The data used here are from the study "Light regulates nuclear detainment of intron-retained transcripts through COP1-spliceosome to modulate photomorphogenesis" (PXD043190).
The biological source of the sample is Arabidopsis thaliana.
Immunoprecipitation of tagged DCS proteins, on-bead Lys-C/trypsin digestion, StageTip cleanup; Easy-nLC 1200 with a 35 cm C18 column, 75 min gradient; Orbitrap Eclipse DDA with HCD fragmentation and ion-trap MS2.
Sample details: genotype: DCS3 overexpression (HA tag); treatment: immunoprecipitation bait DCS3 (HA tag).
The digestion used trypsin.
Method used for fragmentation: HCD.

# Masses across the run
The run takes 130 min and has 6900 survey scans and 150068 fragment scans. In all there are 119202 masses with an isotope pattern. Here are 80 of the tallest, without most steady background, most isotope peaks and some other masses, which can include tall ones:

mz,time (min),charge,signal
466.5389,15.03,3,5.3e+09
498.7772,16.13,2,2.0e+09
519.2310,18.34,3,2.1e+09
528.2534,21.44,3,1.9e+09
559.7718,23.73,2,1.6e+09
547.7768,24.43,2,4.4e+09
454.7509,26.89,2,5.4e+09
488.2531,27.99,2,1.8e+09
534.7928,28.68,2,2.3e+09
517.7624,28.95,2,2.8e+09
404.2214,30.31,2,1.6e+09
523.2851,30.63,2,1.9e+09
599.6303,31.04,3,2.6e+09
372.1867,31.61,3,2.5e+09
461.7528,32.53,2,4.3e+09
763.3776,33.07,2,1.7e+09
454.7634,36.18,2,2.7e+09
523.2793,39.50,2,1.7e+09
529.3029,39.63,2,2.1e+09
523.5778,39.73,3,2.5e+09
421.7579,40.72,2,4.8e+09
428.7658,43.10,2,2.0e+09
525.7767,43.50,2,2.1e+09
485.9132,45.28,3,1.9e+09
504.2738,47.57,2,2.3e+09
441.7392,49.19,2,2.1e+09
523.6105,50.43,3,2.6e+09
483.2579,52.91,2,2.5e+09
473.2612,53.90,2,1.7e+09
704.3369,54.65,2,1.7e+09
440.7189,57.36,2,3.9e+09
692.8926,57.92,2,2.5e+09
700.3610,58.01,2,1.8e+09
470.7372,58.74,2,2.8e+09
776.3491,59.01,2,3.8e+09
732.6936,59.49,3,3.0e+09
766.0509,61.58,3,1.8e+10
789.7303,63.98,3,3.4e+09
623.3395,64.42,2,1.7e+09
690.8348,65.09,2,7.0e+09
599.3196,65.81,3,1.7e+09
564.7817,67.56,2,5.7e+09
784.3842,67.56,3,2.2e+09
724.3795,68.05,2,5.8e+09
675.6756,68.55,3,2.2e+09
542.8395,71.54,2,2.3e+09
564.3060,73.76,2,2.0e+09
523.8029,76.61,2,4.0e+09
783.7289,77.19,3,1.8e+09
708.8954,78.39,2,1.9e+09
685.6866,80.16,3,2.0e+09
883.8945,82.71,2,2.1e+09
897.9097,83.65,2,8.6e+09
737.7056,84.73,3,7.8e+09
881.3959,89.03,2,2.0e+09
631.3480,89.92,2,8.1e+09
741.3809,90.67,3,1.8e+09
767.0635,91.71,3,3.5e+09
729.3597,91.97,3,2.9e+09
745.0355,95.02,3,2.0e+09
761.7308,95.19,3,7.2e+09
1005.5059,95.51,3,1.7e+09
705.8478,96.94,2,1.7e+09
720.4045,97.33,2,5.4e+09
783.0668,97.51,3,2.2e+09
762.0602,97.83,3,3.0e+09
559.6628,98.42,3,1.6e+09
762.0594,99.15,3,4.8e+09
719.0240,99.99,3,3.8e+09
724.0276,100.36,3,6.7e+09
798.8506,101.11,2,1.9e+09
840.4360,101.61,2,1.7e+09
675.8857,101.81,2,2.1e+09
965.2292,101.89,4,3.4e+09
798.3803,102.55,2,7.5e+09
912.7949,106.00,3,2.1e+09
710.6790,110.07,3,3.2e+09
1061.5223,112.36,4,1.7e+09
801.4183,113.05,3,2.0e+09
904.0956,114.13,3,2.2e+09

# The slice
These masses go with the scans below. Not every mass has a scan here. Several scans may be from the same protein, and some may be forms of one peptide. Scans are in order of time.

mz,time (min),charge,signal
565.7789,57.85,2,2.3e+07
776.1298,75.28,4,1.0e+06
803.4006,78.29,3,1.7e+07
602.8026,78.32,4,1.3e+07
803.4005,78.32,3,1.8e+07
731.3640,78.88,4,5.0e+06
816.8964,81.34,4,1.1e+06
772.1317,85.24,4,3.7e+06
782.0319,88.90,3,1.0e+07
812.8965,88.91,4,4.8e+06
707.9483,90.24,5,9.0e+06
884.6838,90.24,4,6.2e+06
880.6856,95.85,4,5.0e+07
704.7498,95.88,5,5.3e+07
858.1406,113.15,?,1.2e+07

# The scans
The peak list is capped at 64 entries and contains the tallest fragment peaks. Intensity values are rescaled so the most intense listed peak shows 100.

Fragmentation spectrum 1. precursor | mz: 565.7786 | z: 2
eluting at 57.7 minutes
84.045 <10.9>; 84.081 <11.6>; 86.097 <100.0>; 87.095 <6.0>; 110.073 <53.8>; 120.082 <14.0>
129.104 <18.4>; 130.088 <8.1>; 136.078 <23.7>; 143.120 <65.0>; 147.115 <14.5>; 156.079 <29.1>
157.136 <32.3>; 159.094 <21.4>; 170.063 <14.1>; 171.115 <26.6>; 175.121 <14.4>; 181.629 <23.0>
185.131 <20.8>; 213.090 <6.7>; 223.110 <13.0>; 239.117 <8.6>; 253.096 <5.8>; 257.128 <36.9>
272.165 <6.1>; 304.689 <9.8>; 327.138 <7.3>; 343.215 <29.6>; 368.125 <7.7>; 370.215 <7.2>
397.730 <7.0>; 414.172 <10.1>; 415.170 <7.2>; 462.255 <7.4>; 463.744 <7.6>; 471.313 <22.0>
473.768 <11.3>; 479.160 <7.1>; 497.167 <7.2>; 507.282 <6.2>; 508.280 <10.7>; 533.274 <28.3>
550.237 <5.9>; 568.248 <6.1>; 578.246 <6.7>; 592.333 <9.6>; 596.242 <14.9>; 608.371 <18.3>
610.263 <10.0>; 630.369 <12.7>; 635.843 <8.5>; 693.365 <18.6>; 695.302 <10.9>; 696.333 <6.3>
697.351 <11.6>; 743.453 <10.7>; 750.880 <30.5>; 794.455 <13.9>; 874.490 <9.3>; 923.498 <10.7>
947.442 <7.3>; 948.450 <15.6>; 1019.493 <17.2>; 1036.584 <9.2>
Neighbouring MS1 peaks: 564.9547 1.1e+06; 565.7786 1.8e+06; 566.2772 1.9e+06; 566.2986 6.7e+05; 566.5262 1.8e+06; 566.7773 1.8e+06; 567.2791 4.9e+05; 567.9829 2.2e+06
Interpretation: IASYYYITH
Confidence in the match: 0.99
Protein: DExH-box ATP-dependent RNA helicase DExH12 (BRR2A, Q9SYP1)
Explained peaks:
m/z 156.08: y1
m/z 257.13: y2
m/z 370.22: y3
m/z 533.27: y4
m/z 185.13: b2
m/z 272.17: b3
m/z 239.12: y2-H2O
m/z 157.14: a2
m/z 414.17: internal SYY
m/z 86.10: imm L/I
m/z 110.07: imm H
m/z 136.08: imm Y

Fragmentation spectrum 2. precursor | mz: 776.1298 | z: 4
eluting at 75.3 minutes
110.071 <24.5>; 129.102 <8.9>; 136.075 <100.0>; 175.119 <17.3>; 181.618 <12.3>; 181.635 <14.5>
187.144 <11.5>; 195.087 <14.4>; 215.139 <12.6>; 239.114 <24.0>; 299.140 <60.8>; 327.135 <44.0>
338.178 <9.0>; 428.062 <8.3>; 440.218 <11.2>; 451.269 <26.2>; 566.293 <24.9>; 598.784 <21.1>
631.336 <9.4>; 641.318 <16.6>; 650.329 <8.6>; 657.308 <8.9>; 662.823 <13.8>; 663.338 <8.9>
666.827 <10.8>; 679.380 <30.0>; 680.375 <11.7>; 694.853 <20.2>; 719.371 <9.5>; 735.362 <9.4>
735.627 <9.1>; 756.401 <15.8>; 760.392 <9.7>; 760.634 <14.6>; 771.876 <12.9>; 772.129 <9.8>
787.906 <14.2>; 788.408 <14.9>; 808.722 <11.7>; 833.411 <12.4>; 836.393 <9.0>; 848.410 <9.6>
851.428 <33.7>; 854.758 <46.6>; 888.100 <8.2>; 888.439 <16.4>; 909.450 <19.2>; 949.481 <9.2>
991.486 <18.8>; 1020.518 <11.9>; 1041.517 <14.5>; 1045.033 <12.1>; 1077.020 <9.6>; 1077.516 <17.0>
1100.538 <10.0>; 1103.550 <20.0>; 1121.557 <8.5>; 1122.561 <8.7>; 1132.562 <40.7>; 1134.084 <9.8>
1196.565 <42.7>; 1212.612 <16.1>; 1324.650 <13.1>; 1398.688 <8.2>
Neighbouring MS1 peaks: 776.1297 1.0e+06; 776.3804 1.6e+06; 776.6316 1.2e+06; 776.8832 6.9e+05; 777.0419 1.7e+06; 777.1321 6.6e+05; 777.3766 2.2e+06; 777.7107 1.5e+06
Interpretation: YYITHGTIATYNEHLKPTM[+15.9949]GDIDLYR
Confidence in the match: 0.98
Protein: DExH-box ATP-dependent RNA helicase DExH12 (BRR2A, Q9SYP1)
Explained peaks:
m/z 175.12: y1
m/z 338.18: y2
m/z 451.27: y3
m/z 566.29: y4
m/z 679.38: y5
m/z 851.43: y7
m/z 1196.57: y10
m/z 598.78: y10 2+
m/z 1324.65: y11
m/z 662.82: y11 2+
m/z 719.37: y12 2+
m/z 787.91: y13 2+
m/z 909.45: y15 2+
m/z 1041.52: y17 2+
m/z 1077.02: y18 2+
m/z 1212.61: y21 2+
m/z 808.72: y21 3+
m/z 888.10: y23 3+
m/z 735.36: y25 4+
m/z 327.14: b2
m/z 440.22: b3
m/z 836.39: b7
m/z 949.48: b8
m/z 1020.52: b9
m/z 1121.56: b10
m/z 1398.69: b12
m/z 833.41: y7-H2O
m/z 1132.56: y10-CH4SO
m/z 1103.55: b10-H2O
m/z 299.14: a2
m/z 771.88: prec-NH3 4+
m/z 187.14: internal IT-CO
m/z 195.09: internal HG
m/z 215.14: internal IT
m/z 239.11: internal TH
m/z 110.07: imm H
m/z 136.08: imm Y
m/z 772.13: prec-NH3 4+ isotope
m/z 788.41: y13 2+ isotope
m/z 888.44: y23 3+ isotope
m/z 1077.52: y18 2+ isotope
m/z 1122.56: b10 isotope

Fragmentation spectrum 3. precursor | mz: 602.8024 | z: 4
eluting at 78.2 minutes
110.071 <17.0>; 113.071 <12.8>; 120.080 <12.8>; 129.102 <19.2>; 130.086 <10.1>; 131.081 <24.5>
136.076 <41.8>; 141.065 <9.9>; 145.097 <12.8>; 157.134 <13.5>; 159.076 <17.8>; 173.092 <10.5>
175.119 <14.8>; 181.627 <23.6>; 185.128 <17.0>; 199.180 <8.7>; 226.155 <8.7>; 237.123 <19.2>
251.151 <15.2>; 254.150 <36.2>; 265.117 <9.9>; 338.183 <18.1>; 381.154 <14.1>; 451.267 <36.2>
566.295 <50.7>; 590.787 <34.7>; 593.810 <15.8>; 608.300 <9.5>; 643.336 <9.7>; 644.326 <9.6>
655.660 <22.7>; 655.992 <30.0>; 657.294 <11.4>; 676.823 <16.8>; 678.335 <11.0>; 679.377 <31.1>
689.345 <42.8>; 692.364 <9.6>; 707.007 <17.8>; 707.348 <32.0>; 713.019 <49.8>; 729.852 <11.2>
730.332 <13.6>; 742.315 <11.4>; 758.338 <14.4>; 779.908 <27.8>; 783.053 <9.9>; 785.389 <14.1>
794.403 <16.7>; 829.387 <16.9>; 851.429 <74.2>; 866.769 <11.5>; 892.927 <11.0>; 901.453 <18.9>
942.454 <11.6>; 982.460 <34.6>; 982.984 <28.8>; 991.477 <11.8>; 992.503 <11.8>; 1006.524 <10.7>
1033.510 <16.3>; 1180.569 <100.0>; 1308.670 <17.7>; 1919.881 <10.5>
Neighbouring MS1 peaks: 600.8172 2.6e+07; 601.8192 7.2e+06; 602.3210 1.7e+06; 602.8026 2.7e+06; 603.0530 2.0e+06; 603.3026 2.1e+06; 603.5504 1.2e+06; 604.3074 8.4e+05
Relative to scan 2, this peptide measures about 693.31 Da lighter. The peaks in common include scan 2's y1, y2, y3, y4, y5 and y7.
Interpretation: GTIATYNEHLKPTMGDIDLYR
Confidence in the match: 0.99
Protein: DExH-box ATP-dependent RNA helicase DExH12 (BRR2A, Q9SYP1)
Explained peaks:
m/z 175.12: y1
m/z 338.18: y2
m/z 451.27: y3
m/z 566.30: y4
m/z 679.38: y5
m/z 794.40: y6
m/z 851.43: y7
m/z 982.46: y8
m/z 1180.57: y10
m/z 590.79: y10 2+
m/z 1308.67: y11
m/z 779.91: y13 2+
m/z 901.45: y15 2+
m/z 982.98: y16 2+
m/z 655.66: y16 3+
m/z 1033.51: y17 2+
m/z 689.35: y17 3+
m/z 713.02: y18 3+
m/z 159.08: b2
m/z 892.93: y15-NH3 2+
m/z 141.07: b2-H2O
m/z 254.15: b3-H2O
m/z 131.08: a2
m/z 145.10: internal AT-CO
m/z 157.13: internal IA-CO
m/z 173.09: internal AT
m/z 185.13: internal IA
m/z 226.16: internal KP
m/z 237.12: internal TY-CO
m/z 251.15: internal HL
m/z 265.12: internal TY
m/z 381.15: internal NEH
m/z 110.07: imm H
m/z 136.08: imm Y
m/z 655.99: y16 3+ isotope

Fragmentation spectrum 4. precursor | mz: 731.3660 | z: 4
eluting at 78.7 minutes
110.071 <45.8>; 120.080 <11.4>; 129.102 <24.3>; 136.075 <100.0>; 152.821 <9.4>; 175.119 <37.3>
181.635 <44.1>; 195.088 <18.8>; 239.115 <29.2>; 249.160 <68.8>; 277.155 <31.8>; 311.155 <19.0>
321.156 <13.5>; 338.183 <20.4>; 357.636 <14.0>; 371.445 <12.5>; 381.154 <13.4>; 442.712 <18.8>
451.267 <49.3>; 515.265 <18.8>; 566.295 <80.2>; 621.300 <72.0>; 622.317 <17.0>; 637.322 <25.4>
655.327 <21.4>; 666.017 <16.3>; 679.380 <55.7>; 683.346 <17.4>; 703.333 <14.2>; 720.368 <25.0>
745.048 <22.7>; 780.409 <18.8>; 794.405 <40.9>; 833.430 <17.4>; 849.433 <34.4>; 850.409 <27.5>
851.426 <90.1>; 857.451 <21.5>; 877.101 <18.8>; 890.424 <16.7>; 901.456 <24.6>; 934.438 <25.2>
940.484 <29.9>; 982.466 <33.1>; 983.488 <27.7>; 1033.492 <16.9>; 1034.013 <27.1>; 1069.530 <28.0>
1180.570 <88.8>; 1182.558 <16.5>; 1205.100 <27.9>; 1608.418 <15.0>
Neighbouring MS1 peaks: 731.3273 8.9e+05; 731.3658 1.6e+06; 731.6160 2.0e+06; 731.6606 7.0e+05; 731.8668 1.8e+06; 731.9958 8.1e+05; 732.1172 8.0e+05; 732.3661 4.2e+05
Relative to scan 3, this peptide measures about 514.25 Da heavier. The peaks in common include that scan's y4, y5, y6, y7, y8, y10, y15 2+ and y17 2+.
Interpretation: YITHGTIATYNEHLKPTMGDIDLYR
Confidence in the match: 0.99
Protein: DExH-box ATP-dependent RNA helicase DExH12 (BRR2A, Q9SYP1)
Explained peaks:
m/z 175.12: y1
m/z 338.18: y2
m/z 451.27: y3
m/z 566.30: y4
m/z 679.38: y5
m/z 794.41: y6
m/z 851.43: y7
m/z 982.47: y8
m/z 1180.57: y10
m/z 901.46: y15 2+
m/z 1033.49: y17 2+
m/z 277.16: b2
m/z 515.27: b4
m/z 857.45: b8
m/z 321.16: y2-NH3
m/z 655.33: b6-H2O
m/z 940.48: b9-H2O
m/z 249.16: a2
m/z 195.09: internal HG
m/z 239.12: internal TH
m/z 381.15: internal NEH
m/z 110.07: imm H
m/z 136.08: imm Y

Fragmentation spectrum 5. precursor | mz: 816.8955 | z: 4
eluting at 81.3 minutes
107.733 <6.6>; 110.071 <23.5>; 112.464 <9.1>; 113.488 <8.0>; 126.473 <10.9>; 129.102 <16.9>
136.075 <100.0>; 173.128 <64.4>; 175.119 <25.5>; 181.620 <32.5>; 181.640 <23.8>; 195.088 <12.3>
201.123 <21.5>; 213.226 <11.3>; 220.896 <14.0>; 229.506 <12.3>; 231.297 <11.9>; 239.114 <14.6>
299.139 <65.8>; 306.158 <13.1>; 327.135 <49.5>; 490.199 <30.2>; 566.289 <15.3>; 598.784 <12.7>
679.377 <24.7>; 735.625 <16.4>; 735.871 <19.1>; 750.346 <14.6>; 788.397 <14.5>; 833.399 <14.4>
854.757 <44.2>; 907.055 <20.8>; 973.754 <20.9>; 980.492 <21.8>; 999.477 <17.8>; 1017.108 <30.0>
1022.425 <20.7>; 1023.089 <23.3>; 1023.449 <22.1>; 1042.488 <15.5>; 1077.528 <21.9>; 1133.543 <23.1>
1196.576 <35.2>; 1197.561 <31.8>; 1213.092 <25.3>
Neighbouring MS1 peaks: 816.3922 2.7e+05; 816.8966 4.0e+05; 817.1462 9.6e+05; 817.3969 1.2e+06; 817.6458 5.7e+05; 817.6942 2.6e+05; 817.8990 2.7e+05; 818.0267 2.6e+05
Against scan 2, the neutral mass is about 163.06 Da heavier. Shared peaks include scan 2's b2, y1, y4, y5, y10 and y10 2+. Shifted by that mass: scan 2's b7 to 999.48 (b8 here).
Interpretation: YYYITHGTIATYNEHLKPTM[+15.9949]GDIDLYR
Confidence in the match: 0.90
Protein: DExH-box ATP-dependent RNA helicase DExH12 (BRR2A, Q9SYP1)
Explained peaks:
m/z 175.12: y1
m/z 566.29: y4
m/z 679.38: y5
m/z 1196.58: y10
m/z 598.78: y10 2+
m/z 1133.54: y19 2+
m/z 327.14: b2
m/z 490.20: b3
m/z 999.48: b8
m/z 833.40: y7-H2O
m/z 299.14: a2
m/z 195.09: internal HG
m/z 239.11: internal TH
m/z 110.07: imm H
m/z 136.08: imm Y

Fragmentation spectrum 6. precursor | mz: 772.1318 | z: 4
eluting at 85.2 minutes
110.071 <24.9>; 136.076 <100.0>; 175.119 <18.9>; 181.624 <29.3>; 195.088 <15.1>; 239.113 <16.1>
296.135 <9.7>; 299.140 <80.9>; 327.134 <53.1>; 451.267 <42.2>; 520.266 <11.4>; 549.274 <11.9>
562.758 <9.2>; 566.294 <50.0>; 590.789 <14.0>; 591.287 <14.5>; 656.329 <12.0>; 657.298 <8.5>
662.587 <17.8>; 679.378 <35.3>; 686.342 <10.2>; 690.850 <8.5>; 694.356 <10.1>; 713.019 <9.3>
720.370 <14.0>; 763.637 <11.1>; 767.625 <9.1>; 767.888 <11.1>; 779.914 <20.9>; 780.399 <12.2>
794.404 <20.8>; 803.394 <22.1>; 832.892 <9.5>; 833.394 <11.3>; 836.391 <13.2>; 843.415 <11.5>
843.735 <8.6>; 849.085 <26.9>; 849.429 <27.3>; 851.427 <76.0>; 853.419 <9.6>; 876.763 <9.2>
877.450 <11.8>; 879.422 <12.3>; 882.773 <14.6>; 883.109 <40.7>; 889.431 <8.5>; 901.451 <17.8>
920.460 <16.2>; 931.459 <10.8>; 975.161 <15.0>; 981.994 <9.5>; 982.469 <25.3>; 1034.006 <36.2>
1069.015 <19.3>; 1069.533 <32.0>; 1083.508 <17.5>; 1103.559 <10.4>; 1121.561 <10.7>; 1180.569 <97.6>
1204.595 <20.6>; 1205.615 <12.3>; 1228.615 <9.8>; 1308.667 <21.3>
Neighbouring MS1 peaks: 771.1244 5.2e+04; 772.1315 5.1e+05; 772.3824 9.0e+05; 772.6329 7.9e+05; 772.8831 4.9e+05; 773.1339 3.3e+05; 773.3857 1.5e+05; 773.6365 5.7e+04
Relative to scan 2, this peptide measures about 15.99 Da lighter. Shared peaks include that scan's b2, b7, b10, y1, y3, y4, y5 and y7. Shifted by that mass, divided by the ion's charge: that scan's y10 to 1180.57, y10 2+ to 590.79, y11 to 1308.67, y13 2+ to 779.91, y15 2+ to 901.45.
Interpretation: YYITHGTIATYNEHLKPTMGDIDLYR
Confidence in the match: 0.99
Protein: DExH-box ATP-dependent RNA helicase DExH12 (BRR2A, Q9SYP1)
Explained peaks:
m/z 175.12: y1
m/z 451.27: y3
m/z 566.29: y4
m/z 679.38: y5
m/z 794.40: y6
m/z 851.43: y7
m/z 982.47: y8
m/z 1083.51: y9
m/z 1180.57: y10
m/z 590.79: y10 2+
m/z 1308.67: y11
m/z 779.91: y13 2+
m/z 520.27: y13 3+
m/z 901.45: y15 2+
m/z 1069.02: y18 2+
m/z 713.02: y18 3+
m/z 1204.60: y21 2+
m/z 803.39: y21 3+
m/z 849.09: y22 3+
m/z 882.77: y23 3+
m/z 920.46: y24 3+
m/z 327.13: b2
m/z 836.39: b7
m/z 1121.56: b10
m/z 832.89: b14 2+
m/z 889.43: b15 2+
m/z 549.27: y4-NH3
m/z 931.46: b8-H2O
m/z 1103.56: b10-H2O
m/z 299.14: a2
m/z 767.63: prec-H2O 4+
m/z 195.09: internal HG
m/z 239.11: internal TH
m/z 296.14: internal THG
m/z 110.07: imm H
m/z 136.08: imm Y
m/z 591.29: y10 2+ isotope
m/z 833.39: b14 2+ isotope
m/z 883.11: y23 3+ isotope

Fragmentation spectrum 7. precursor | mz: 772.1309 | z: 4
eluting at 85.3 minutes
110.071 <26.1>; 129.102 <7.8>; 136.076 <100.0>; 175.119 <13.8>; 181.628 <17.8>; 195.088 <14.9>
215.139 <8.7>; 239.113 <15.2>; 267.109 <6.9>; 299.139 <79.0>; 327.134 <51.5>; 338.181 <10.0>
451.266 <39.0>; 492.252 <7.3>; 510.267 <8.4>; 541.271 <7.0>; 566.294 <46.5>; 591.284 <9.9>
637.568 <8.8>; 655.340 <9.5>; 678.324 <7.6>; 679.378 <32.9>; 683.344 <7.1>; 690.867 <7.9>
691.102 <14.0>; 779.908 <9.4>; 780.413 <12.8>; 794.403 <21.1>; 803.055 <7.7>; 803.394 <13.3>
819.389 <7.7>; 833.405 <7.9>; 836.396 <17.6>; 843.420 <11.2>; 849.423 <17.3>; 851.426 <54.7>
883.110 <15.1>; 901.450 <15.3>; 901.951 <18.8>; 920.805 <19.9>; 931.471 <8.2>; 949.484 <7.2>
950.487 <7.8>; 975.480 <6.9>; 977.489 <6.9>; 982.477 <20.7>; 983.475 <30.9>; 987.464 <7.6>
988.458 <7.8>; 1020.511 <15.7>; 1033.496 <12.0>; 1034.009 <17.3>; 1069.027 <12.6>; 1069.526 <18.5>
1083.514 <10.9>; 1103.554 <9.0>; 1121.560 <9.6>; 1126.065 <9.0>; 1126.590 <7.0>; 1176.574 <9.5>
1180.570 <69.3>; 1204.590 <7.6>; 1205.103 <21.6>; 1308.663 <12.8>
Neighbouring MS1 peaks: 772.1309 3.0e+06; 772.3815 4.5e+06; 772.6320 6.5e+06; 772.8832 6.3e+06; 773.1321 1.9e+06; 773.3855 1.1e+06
Same precursor as scan 6 and at about the same time. Recurring here: scan 6's y9, y10, y11, y13 2+, y15 2+, y18 2+, y21 2+ and y21 3+.
Interpretation: YYITHGTIATYNEHLKPTMGDIDLYR
Confidence in the match: 0.99
Protein: DExH-box ATP-dependent RNA helicase DExH12 (BRR2A, Q9SYP1)
Explained peaks:
m/z 175.12: y1
m/z 338.18: y2
m/z 451.27: y3
m/z 566.29: y4
m/z 679.38: y5
m/z 794.40: y6
m/z 851.43: y7
m/z 982.48: y8
m/z 1083.51: y9
m/z 1180.57: y10
m/z 1308.66: y11
m/z 779.91: y13 2+
m/z 901.45: y15 2+
m/z 1033.50: y17 2+
m/z 1069.03: y18 2+
m/z 1204.59: y21 2+
m/z 803.39: y21 3+
m/z 327.13: b2
m/z 541.27: b4
m/z 678.32: b5
m/z 836.40: b7
m/z 949.48: b8
m/z 1020.51: b9
m/z 1121.56: b10
m/z 803.06: b21 3+
m/z 833.41: y7-H2O
m/z 931.47: b8-H2O
m/z 1103.55: b10-H2O
m/z 299.14: a2
m/z 195.09: internal HG
m/z 215.14: internal IT
m/z 239.11: internal TH
m/z 267.11: internal EH
m/z 110.07: imm H
m/z 136.08: imm Y
m/z 780.41: y13 2+ isotope
m/z 901.95: y15 2+ isotope
m/z 950.49: b8 isotope
m/z 1069.53: y18 2+ isotope

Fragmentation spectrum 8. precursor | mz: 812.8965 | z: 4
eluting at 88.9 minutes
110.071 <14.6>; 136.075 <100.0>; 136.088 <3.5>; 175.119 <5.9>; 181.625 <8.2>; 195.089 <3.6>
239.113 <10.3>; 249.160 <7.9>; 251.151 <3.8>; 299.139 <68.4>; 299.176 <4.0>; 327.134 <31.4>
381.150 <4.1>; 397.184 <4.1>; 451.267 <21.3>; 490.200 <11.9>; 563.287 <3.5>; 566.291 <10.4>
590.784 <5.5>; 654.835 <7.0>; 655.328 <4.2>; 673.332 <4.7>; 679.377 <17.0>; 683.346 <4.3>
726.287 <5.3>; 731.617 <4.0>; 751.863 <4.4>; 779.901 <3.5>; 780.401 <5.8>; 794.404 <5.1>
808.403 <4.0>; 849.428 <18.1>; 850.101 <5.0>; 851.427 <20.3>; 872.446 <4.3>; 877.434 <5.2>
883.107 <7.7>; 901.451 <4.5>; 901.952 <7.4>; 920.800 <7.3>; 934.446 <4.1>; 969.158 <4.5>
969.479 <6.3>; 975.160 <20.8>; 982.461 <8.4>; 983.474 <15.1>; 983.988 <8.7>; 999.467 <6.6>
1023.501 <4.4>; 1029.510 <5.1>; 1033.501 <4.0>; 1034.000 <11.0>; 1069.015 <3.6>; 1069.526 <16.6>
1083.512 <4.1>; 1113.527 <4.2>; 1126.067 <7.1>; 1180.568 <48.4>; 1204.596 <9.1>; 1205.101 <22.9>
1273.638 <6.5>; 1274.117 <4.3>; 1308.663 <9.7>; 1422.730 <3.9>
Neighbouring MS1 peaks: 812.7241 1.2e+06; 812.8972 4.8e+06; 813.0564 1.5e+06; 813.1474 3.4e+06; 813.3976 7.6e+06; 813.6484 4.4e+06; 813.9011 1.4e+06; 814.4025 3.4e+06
Compared with scan 5, this peptide measures about 16.00 Da lighter. Shared peaks include scan 5's b2, b3, b8, y1, y4 and y5. Shifted by that mass, divided by the ion's charge: that scan's y10 to 1180.57, y10 2+ to 590.78.
Interpretation: YYYITHGTIATYNEHLKPTMGDIDLYR
Confidence in the match: 0.99
Protein: DExH-box ATP-dependent RNA helicase DExH12 (BRR2A, Q9SYP1)
Explained peaks:
m/z 175.12: y1
m/z 451.27: y3
m/z 566.29: y4
m/z 679.38: y5
m/z 794.40: y6
m/z 851.43: y7
m/z 982.46: y8
m/z 1083.51: y9
m/z 1180.57: y10
m/z 590.78: y10 2+
m/z 1308.66: y11
m/z 654.84: y11 2+
m/z 779.90: y13 2+
m/z 563.29: y14 3+
m/z 901.45: y15 2+
m/z 1033.50: y17 2+
m/z 1069.02: y18 2+
m/z 1204.60: y21 2+
m/z 327.13: b2
m/z 490.20: b3
m/z 999.47: b8
m/z 299.14: a2
m/z 808.40: prec-H2O 4+
m/z 195.09: internal HG
m/z 239.11: internal TH
m/z 251.15: internal HL
m/z 381.15: internal NEH
m/z 397.18: internal THGT
m/z 110.07: imm H
m/z 136.08: imm Y
m/z 780.40: y13 2+ isotope
m/z 901.95: y15 2+ isotope
m/z 1205.10: y21 2+ isotope

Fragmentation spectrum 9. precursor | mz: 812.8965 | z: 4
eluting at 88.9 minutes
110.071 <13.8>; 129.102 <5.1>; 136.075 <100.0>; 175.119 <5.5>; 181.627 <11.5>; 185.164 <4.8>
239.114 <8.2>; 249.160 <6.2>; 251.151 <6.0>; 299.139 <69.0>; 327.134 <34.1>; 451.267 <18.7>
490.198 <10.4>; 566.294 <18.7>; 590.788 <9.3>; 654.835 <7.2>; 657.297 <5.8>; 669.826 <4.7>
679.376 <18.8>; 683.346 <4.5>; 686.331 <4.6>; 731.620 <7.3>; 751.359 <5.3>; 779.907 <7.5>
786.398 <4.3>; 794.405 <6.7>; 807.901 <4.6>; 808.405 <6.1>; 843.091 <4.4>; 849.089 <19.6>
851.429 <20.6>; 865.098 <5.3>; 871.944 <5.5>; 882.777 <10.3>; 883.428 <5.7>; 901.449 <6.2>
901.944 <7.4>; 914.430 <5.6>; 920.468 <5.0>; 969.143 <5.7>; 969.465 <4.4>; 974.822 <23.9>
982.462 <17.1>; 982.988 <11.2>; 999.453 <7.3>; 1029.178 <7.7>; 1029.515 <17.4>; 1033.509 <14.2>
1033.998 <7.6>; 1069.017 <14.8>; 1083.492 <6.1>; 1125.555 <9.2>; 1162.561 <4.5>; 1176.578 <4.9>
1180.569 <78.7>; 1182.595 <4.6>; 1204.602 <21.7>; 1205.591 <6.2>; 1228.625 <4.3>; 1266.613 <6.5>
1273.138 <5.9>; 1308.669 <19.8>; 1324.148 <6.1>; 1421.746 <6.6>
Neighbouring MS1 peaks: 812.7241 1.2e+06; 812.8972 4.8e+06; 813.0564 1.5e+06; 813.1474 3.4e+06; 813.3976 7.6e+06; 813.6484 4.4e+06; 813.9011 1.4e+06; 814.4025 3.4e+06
Same precursor as scan 8 and at about the same time. Recurring here: scan 8's y10 2+, y11, y11 2+, y13 2+, y15 2+, y17 2+, y18 2+ and y21 2+.
Interpretation: YYYITHGTIATYNEHLKPTMGDIDLYR
Confidence in the match: 0.99
Protein: DExH-box ATP-dependent RNA helicase DExH12 (BRR2A, Q9SYP1)
Explained peaks:
m/z 175.12: y1
m/z 451.27: y3
m/z 566.29: y4
m/z 679.38: y5
m/z 794.41: y6
m/z 851.43: y7
m/z 982.46: y8
m/z 1180.57: y10
m/z 590.79: y10 2+
m/z 1308.67: y11
m/z 654.84: y11 2+
m/z 1421.75: y12
m/z 779.91: y13 2+
m/z 901.45: y15 2+
m/z 982.99: y16 2+
m/z 1033.51: y17 2+
m/z 1069.02: y18 2+
m/z 1204.60: y21 2+
m/z 1273.14: y22 2+
m/z 849.09: y22 3+
m/z 882.78: y23 3+
m/z 920.47: y24 3+
m/z 974.82: y25 3+
m/z 1029.18: y26 3+
m/z 327.13: b2
m/z 490.20: b3
m/z 999.45: b8
m/z 914.43: b15 2+
m/z 1162.56: y10-H2O
m/z 1266.61: b11-H2O
m/z 299.14: a2
m/z 808.41: prec-H2O 4+
m/z 239.11: internal TH
m/z 251.15: internal HL
m/z 110.07: imm H
m/z 136.08: imm Y
m/z 901.94: y15 2+ isotope
m/z 1029.52: y26 3+ isotope

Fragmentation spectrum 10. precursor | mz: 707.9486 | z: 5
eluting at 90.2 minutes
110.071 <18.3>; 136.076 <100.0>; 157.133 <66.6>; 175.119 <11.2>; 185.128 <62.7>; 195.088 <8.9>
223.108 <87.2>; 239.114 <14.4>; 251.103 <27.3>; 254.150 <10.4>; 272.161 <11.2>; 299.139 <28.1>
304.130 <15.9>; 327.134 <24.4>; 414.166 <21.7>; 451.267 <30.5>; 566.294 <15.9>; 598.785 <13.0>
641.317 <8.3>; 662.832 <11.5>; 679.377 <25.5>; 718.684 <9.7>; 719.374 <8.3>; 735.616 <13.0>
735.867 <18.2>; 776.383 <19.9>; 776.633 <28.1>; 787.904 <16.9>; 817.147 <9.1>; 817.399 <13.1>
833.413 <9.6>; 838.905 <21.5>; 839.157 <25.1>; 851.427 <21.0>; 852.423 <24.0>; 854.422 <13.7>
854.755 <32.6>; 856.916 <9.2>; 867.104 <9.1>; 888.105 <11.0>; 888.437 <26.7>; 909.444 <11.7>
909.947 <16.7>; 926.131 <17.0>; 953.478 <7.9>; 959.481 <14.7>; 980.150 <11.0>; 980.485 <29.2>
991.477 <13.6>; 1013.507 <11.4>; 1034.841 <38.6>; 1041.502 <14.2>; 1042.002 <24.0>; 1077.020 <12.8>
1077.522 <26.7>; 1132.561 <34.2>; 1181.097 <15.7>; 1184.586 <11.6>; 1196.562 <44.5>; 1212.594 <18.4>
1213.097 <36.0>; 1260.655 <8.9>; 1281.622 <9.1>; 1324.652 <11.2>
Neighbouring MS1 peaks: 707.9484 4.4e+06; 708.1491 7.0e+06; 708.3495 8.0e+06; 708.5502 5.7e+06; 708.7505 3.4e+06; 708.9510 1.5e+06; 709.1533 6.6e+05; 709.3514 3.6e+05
Compared with scan 5, the neutral mass is about 271.15 Da heavier. Shared peaks include that scan's y1, y4, y5, y10 and y10 2+.
Interpretation: IASYYYITHGTIATYNEHLKPTM[+15.9949]GDIDLYR
Confidence in the match: 0.99
Protein: DExH-box ATP-dependent RNA helicase DExH12 (BRR2A, Q9SYP1)
Explained peaks:
m/z 175.12: y1
m/z 451.27: y3
m/z 566.29: y4
m/z 679.38: y5
m/z 851.43: y7
m/z 1196.56: y10
m/z 598.79: y10 2+
m/z 1324.65: y11
m/z 662.83: y11 2+
m/z 719.37: y12 2+
m/z 787.90: y13 2+
m/z 852.42: y14 2+
m/z 909.44: y15 2+
m/z 1041.50: y17 2+
m/z 1077.02: y18 2+
m/z 1212.59: y21 2+
m/z 854.42: y22 3+
m/z 888.11: y23 3+
m/z 980.15: y25 3+
m/z 185.13: b2
m/z 272.16: b3
m/z 833.41: y7-H2O
m/z 1132.56: y10-CH4SO
m/z 1260.66: y11-CH4SO
m/z 254.15: b3-H2O
m/z 157.13: a2
m/z 195.09: internal HG
m/z 223.11: internal SY-CO
m/z 239.11: internal TH
m/z 251.10: internal SY
m/z 299.14: internal YY-CO
m/z 327.13: internal YY
m/z 414.17: internal SYY
m/z 110.07: imm H
m/z 136.08: imm Y
m/z 854.76: y22 3+ isotope
m/z 888.44: y23 3+ isotope
m/z 909.95: y15 2+ isotope
m/z 980.49: y25 3+ isotope
m/z 1042.00: y17 2+ isotope
m/z 1077.52: y18 2+ isotope
m/z 1213.10: y21 2+ isotope

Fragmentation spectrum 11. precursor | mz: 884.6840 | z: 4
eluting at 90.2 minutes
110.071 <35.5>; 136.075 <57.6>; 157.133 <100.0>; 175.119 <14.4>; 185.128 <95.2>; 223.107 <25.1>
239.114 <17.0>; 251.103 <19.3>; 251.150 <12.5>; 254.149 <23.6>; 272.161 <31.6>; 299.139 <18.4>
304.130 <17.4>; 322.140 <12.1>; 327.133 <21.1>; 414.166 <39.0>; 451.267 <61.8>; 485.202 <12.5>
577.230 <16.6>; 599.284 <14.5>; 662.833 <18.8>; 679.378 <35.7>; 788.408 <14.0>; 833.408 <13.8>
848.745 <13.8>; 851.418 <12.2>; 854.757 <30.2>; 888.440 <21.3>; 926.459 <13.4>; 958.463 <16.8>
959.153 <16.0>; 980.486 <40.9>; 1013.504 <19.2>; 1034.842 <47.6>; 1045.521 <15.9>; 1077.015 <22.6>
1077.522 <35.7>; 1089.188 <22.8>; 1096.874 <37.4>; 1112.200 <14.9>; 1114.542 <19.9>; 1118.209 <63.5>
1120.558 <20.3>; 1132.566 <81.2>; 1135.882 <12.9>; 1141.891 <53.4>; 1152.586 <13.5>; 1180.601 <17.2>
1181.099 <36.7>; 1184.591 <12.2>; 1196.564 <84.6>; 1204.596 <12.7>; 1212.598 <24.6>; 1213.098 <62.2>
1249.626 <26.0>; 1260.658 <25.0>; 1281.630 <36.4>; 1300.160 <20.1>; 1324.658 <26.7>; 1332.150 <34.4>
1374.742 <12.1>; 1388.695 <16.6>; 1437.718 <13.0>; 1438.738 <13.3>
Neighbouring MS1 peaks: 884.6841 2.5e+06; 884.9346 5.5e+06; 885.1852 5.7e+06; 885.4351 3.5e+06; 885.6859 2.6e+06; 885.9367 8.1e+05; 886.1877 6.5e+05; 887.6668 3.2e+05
Same neutral mass as scan 10, in a different charge state and at about the same time. Recurring here: that scan's y3, y5, y7, y10, y11, y11 2+, y18 2+ and y21 2+.
Interpretation: IASYYYITHGTIATYNEHLKPTM[+15.9949]GDIDLYR
Confidence in the match: 0.90
Protein: DExH-box ATP-dependent RNA helicase DExH12 (BRR2A, Q9SYP1)
Explained peaks:
m/z 175.12: y1
m/z 451.27: y3
m/z 679.38: y5
m/z 851.42: y7
m/z 1196.56: y10
m/z 1324.66: y11
m/z 662.83: y11 2+
m/z 1077.02: y18 2+
m/z 1212.60: y21 2+
m/z 185.13: b2
m/z 272.16: b3
m/z 833.41: y7-H2O
m/z 1132.57: y10-CH4SO
m/z 1260.66: y11-CH4SO
m/z 1180.60: y21-CH4SO 2+
m/z 254.15: b3-H2O
m/z 157.13: a2
m/z 304.13: internal ASY-H2O
m/z 322.14: internal ASY
m/z 414.17: internal SYY
m/z 485.20: internal ASYY
m/z 577.23: internal SYYY
m/z 110.07: imm H
m/z 136.08: imm Y
m/z 1077.52: y18 2+ isotope
m/z 1181.10: y21-CH4SO 2+ isotope
m/z 1213.10: y21 2+ isotope

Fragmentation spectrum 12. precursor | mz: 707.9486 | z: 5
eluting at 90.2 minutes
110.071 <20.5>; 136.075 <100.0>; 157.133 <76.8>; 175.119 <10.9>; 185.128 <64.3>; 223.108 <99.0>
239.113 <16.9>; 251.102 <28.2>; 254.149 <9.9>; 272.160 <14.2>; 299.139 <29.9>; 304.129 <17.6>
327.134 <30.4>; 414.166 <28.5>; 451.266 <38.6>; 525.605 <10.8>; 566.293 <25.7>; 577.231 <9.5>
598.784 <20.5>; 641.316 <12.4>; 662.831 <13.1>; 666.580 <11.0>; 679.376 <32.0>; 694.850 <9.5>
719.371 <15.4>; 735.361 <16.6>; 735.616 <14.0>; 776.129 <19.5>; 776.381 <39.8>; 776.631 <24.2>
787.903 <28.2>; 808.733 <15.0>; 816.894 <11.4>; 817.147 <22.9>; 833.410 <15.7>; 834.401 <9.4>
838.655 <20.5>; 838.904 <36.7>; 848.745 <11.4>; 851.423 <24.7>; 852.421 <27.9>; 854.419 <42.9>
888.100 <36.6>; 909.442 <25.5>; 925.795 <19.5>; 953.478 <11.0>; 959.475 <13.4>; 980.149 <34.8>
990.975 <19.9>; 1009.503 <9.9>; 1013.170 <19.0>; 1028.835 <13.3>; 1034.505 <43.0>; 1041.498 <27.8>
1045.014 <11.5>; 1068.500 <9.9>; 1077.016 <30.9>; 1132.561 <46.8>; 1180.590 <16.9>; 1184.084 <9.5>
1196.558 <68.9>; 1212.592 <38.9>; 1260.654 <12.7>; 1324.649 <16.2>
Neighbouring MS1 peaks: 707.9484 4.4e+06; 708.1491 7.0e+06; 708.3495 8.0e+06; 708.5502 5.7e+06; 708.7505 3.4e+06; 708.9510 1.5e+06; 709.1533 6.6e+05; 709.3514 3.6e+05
The same precursor as scan 10 and at about the same time. Shared peaks include that scan's y14 2+, y15 2+, y17 2+, y18 2+, y21 2+, y22 3+, y23 3+ and y25 3+.
Interpretation: IASYYYITHGTIATYNEHLKPTM[+15.9949]GDIDLYR
Confidence in the match: 0.99
Protein: DExH-box ATP-dependent RNA helicase DExH12 (BRR2A, Q9SYP1)
Explained peaks:
m/z 175.12: y1
m/z 451.27: y3
m/z 566.29: y4
m/z 679.38: y5
m/z 851.42: y7
m/z 1196.56: y10
m/z 598.78: y10 2+
m/z 1324.65: y11
m/z 662.83: y11 2+
m/z 719.37: y12 2+
m/z 787.90: y13 2+
m/z 525.61: y13 3+
m/z 852.42: y14 2+
m/z 909.44: y15 2+
m/z 990.98: y16 2+
m/z 1041.50: y17 2+
m/z 1077.02: y18 2+
m/z 1184.08: y20 2+
m/z 1212.59: y21 2+
m/z 808.73: y21 3+
m/z 854.42: y22 3+
m/z 888.10: y23 3+
m/z 925.80: y24 3+
m/z 980.15: y25 3+
m/z 1034.51: y26 3+
m/z 185.13: b2
m/z 272.16: b3
m/z 833.41: y7-H2O
m/z 834.40: y7-NH3
m/z 1132.56: y10-CH4SO
m/z 1260.65: y11-CH4SO
m/z 1009.50: y17-CH4SO 2+
m/z 1045.01: y18-CH4SO 2+
m/z 1068.50: y18-NH3 2+
m/z 1180.59: y21-CH4SO 2+
m/z 254.15: b3-H2O
m/z 157.13: a2
m/z 223.11: internal SY-CO
m/z 239.11: internal TH
m/z 251.10: internal SY
m/z 299.14: internal YY-CO
m/z 327.13: internal YY
m/z 414.17: internal SYY
m/z 577.23: internal SYYY
m/z 110.07: imm H
m/z 136.08: imm Y

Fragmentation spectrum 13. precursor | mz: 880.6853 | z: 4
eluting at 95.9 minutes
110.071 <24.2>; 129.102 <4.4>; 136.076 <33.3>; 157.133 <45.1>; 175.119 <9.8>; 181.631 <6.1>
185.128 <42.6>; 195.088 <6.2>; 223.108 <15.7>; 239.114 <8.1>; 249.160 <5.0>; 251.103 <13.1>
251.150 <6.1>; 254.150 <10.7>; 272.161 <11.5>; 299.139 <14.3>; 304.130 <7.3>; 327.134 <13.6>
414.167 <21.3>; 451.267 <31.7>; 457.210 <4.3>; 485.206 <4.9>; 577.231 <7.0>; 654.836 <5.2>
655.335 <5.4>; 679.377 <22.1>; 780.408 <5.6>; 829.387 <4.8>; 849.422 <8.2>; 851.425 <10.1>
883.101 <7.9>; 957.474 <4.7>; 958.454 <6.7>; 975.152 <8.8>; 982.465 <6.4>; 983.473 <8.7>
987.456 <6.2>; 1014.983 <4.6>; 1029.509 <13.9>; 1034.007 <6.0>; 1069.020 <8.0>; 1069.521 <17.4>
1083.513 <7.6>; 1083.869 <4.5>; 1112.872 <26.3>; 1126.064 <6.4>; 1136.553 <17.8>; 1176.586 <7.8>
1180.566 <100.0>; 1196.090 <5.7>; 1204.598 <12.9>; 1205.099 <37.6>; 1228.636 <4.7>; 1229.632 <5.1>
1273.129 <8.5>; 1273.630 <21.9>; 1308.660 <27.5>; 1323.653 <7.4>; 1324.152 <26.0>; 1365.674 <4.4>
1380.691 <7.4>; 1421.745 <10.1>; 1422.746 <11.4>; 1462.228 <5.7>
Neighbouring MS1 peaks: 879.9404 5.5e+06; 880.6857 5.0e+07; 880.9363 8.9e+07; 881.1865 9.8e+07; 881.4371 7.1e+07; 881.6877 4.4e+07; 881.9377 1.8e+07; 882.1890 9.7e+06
Compared with scan 10, this peptide measures about 15.99 Da lighter. Recurring here: scan 10's b2, b3, y1, y3, y5 and y7. Moved by the same mass, divided by the ion's charge: scan 10's y10 to 1180.57, y11 to 1308.66, y11 2+ to 654.84, y18 2+ to 1069.02, y21 2+ to 1204.60.
Interpretation: IASYYYITHGTIATYNEHLKPTMGDIDLYR
Confidence in the match: 0.99
Protein: DExH-box ATP-dependent RNA helicase DExH12 (BRR2A, Q9SYP1)
Explained peaks:
m/z 175.12: y1
m/z 451.27: y3
m/z 679.38: y5
m/z 851.43: y7
m/z 982.47: y8
m/z 1083.51: y9
m/z 1180.57: y10
m/z 1308.66: y11
m/z 654.84: y11 2+
m/z 1421.75: y12
m/z 1069.02: y18 2+
m/z 1204.60: y21 2+
m/z 1273.13: y22 2+
m/z 1323.65: y23 2+
m/z 185.13: b2
m/z 272.16: b3
m/z 1196.09: y21-NH3 2+
m/z 254.15: b3-H2O
m/z 957.47: b8-H2O
m/z 1365.67: b12-H2O
m/z 157.13: a2
m/z 195.09: internal HG
m/z 223.11: internal SY-CO
m/z 239.11: internal TH
m/z 251.10: internal SY
m/z 251.15: internal HL
m/z 299.14: internal YY-CO
m/z 327.13: internal YY
m/z 414.17: internal SYY
m/z 485.21: internal ASYY
m/z 577.23: internal SYYY
m/z 110.07: imm H
m/z 136.08: imm Y
m/z 655.34: y11 2+ isotope
m/z 1069.52: y18 2+ isotope
m/z 1273.63: y22 2+ isotope
m/z 1422.75: y12 isotope

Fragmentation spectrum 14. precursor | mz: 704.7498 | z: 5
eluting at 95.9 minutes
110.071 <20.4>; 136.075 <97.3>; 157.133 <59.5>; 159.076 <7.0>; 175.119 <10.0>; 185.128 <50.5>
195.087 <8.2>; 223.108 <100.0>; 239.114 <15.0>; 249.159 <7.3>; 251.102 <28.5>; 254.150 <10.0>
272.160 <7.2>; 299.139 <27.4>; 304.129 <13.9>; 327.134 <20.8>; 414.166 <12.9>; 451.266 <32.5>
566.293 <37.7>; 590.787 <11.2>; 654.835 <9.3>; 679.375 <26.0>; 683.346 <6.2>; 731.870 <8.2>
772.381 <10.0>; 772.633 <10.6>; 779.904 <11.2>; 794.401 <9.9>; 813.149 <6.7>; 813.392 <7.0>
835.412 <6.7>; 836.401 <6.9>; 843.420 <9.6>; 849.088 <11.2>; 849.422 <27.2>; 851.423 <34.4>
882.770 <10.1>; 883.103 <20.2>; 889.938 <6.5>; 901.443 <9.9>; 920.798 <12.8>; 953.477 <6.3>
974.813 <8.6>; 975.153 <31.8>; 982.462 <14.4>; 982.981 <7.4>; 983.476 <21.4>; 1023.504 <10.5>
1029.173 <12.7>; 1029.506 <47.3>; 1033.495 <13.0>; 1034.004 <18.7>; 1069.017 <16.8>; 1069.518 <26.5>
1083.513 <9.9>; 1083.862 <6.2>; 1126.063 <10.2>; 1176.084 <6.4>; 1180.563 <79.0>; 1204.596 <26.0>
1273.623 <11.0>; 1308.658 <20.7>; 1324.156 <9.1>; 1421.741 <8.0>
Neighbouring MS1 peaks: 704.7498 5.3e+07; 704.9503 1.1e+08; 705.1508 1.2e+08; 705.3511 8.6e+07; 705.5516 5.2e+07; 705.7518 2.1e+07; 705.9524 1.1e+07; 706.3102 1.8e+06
The same neutral mass as scan 13, in a different charge state and at about the same time. The peaks in common include that scan's y8, y9, y10, y11, y11 2+, y12, y18 2+ and y21 2+.
Interpretation: IASYYYITHGTIATYNEHLKPTMGDIDLYR
Confidence in the match: 0.99
Protein: DExH-box ATP-dependent RNA helicase DExH12 (BRR2A, Q9SYP1)
Explained peaks:
m/z 175.12: y1
m/z 451.27: y3
m/z 566.29: y4
m/z 679.38: y5
m/z 794.40: y6
m/z 851.42: y7
m/z 982.46: y8
m/z 1083.51: y9
m/z 1180.56: y10
m/z 590.79: y10 2+
m/z 1308.66: y11
m/z 654.84: y11 2+
m/z 1421.74: y12
m/z 779.90: y13 2+
m/z 901.44: y15 2+
m/z 982.98: y16 2+
m/z 1033.50: y17 2+
m/z 1069.02: y18 2+
m/z 1176.08: y20 2+
m/z 1204.60: y21 2+
m/z 849.09: y22 3+
m/z 882.77: y23 3+
m/z 974.81: y25 3+
m/z 1029.17: y26 3+
m/z 185.13: b2
m/z 272.16: b3
m/z 835.41: y14-H2O 2+
m/z 254.15: b3-H2O
m/z 683.35: b12-H2O 2+
m/z 157.13: a2
m/z 159.08: internal AS
m/z 195.09: internal HG
m/z 223.11: internal SY-CO
m/z 239.11: internal TH
m/z 251.10: internal SY
m/z 299.14: internal YY-CO
m/z 327.13: internal YY
m/z 414.17: internal SYY
m/z 110.07: imm H
m/z 136.08: imm Y
m/z 849.42: y22 3+ isotope
m/z 883.10: y23 3+ isotope
m/z 1034.00: y17 2+ isotope
m/z 1069.52: y18 2+ isotope

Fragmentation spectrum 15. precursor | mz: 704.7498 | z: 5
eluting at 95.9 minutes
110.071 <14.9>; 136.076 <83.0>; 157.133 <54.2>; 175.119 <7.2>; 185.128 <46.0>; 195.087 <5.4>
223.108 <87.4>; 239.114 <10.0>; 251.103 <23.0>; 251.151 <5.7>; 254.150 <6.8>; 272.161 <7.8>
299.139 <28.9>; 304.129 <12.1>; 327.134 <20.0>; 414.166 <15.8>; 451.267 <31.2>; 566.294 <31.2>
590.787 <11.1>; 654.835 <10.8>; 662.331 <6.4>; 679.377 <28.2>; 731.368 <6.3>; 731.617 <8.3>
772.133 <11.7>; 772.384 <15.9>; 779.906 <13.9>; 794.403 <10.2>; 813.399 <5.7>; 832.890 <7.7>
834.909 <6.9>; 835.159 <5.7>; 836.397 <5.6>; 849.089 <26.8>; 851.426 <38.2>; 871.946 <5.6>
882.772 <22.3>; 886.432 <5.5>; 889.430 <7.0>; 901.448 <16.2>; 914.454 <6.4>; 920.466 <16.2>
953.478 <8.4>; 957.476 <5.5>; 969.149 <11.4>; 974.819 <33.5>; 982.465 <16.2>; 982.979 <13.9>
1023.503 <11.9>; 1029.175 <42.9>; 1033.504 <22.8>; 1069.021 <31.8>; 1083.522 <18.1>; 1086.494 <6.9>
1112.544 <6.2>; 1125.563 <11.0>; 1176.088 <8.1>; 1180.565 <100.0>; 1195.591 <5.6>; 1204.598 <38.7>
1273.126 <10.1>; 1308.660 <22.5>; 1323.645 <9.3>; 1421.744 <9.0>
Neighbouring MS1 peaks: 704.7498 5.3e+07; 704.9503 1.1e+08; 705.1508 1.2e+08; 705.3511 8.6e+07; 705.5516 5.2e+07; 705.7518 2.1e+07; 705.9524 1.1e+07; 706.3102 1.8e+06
Same precursor as scan 14 and at about the same time. The peaks in common include scan 14's y17 2+, y18 2+, y20 2+, y21 2+, y22 3+, y23 3+, y25 3+ and y26 3+.
Interpretation: IASYYYITHGTIATYNEHLKPTMGDIDLYR
Confidence in the match: 0.99
Protein: DExH-box ATP-dependent RNA helicase DExH12 (BRR2A, Q9SYP1)
Explained peaks:
m/z 175.12: y1
m/z 451.27: y3
m/z 566.29: y4
m/z 679.38: y5
m/z 794.40: y6
m/z 851.43: y7
m/z 982.47: y8
m/z 1083.52: y9
m/z 1180.57: y10
m/z 590.79: y10 2+
m/z 1308.66: y11
m/z 654.84: y11 2+
m/z 1421.74: y12
m/z 779.91: y13 2+
m/z 901.45: y15 2+
m/z 982.98: y16 2+
m/z 1033.50: y17 2+
m/z 1069.02: y18 2+
m/z 1125.56: y19 2+
m/z 1176.09: y20 2+
m/z 1204.60: y21 2+
m/z 1273.13: y22 2+
m/z 849.09: y22 3+
m/z 1323.65: y23 2+
m/z 882.77: y23 3+
m/z 920.47: y24 3+
m/z 974.82: y25 3+
m/z 1029.18: y26 3+
m/z 185.13: b2
m/z 272.16: b3
m/z 1112.54: b9
m/z 1195.59: y21-H2O 2+
m/z 254.15: b3-H2O
m/z 957.48: b8-H2O
m/z 157.13: a2
m/z 195.09: internal HG
m/z 223.11: internal SY-CO
m/z 239.11: internal TH
m/z 251.10: internal SY
m/z 251.15: internal HL
m/z 299.14: internal YY-CO
m/z 327.13: internal YY
m/z 414.17: internal SYY
m/z 110.07: imm H
m/z 136.08: imm Y

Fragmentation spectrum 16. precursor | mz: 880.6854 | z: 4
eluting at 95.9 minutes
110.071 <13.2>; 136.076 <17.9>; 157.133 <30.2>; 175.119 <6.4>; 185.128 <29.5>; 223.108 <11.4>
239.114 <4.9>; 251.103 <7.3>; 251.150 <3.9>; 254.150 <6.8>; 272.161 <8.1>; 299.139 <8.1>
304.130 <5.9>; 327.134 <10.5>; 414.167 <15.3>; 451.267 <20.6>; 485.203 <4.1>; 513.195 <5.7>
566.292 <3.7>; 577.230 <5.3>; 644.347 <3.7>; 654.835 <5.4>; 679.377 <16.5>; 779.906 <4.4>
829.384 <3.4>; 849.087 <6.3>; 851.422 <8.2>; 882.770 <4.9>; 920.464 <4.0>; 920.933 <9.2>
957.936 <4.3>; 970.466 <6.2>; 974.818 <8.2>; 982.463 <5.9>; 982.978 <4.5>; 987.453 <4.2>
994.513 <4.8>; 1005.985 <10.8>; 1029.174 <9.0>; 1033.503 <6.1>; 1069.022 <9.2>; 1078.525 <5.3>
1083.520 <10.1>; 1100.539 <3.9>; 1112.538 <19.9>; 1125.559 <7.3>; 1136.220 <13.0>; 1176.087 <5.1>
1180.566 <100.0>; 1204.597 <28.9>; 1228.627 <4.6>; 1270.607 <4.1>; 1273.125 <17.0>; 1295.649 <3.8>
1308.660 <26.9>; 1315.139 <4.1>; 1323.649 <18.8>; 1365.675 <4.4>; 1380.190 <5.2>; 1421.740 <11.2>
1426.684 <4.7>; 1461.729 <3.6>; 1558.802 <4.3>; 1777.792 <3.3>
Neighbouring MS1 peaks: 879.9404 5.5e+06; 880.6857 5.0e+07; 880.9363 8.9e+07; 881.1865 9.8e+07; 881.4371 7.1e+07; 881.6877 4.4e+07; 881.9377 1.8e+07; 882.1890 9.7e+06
Same neutral mass as scan 14, in a different charge state and at about the same time. Shared peaks include scan 14's y17 2+, y18 2+, y20 2+, y21 2+, y22 3+, y23 3+, y25 3+ and y26 3+.
Interpretation: IASYYYITHGTIATYNEHLKPTMGDIDLYR
Confidence in the match: 0.99
Protein: DExH-box ATP-dependent RNA helicase DExH12 (BRR2A, Q9SYP1)
Explained peaks:
m/z 175.12: y1
m/z 451.27: y3
m/z 566.29: y4
m/z 679.38: y5
m/z 851.42: y7
m/z 982.46: y8
m/z 1083.52: y9
m/z 1180.57: y10
m/z 1308.66: y11
m/z 654.84: y11 2+
m/z 1421.74: y12
m/z 1558.80: y13
m/z 779.91: y13 2+
m/z 982.98: y16 2+
m/z 1033.50: y17 2+
m/z 1069.02: y18 2+
m/z 1125.56: y19 2+
m/z 1176.09: y20 2+
m/z 1204.60: y21 2+
m/z 1273.13: y22 2+
m/z 849.09: y22 3+
m/z 1323.65: y23 2+
m/z 882.77: y23 3+
m/z 1380.19: y24 2+
m/z 920.46: y24 3+
m/z 1461.73: y25 2+
m/z 974.82: y25 3+
m/z 1029.17: y26 3+
m/z 1136.22: y29 3+
m/z 185.13: b2
m/z 272.16: b3
m/z 1112.54: b9
m/z 1270.61: b11
m/z 1315.14: y23-NH3 2+
m/z 254.15: b3-H2O
m/z 1365.68: b12-H2O
m/z 157.13: a2
m/z 223.11: internal SY-CO
m/z 239.11: internal TH
m/z 251.10: internal SY
m/z 251.15: internal HL
m/z 299.14: internal YY-CO
m/z 327.13: internal YY
m/z 414.17: internal SYY
m/z 485.20: internal ASYY
m/z 577.23: internal SYYY
m/z 110.07: imm H
m/z 136.08: imm Y
Probable second peptide in the scan: EGTQDVAVADEVMDSVNHVNNAVAR/3 at m/z 880.75, with y6 644.35, y9 994.51, y12 1295.65, y13 1426.68

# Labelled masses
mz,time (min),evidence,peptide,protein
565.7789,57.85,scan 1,IASYYYITH,BRR2A
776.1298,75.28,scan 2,YYITHGTIATYNEHLKPTM[+15.9949]GDIDLYR,BRR2A
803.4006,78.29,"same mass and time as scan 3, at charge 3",GTIATYNEHLKPTMGDIDLYR,BRR2A
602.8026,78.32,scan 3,GTIATYNEHLKPTMGDIDLYR,BRR2A
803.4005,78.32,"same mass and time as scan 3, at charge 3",GTIATYNEHLKPTMGDIDLYR,BRR2A
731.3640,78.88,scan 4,YITHGTIATYNEHLKPTMGDIDLYR,BRR2A
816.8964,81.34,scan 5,YYYITHGTIATYNEHLKPTM[+15.9949]GDIDLYR,BRR2A
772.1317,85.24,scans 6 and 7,YYITHGTIATYNEHLKPTMGDIDLYR,BRR2A
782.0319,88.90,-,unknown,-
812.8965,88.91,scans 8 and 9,YYYITHGTIATYNEHLKPTMGDIDLYR,BRR2A
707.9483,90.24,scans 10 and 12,IASYYYITHGTIATYNEHLKPTM[+15.9949]GDIDLYR,BRR2A
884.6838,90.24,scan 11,IASYYYITHGTIATYNEHLKPTM[+15.9949]GDIDLYR,BRR2A
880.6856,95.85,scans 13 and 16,IASYYYITHGTIATYNEHLKPTMGDIDLYR,BRR2A
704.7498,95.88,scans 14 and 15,IASYYYITHGTIATYNEHLKPTMGDIDLYR,BRR2A
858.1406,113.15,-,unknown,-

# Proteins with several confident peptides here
- Scans 1, 2, 3, 4, 5, 6, 7, 8, 9, 10, 11, 12, 13, 14, 15 and 16: 6 peptides of DExH-box ATP-dependent RNA helicase DExH12 (BRR2A, Q9SYP1). These scans cover residues 1011-1040 of its 2171 residues.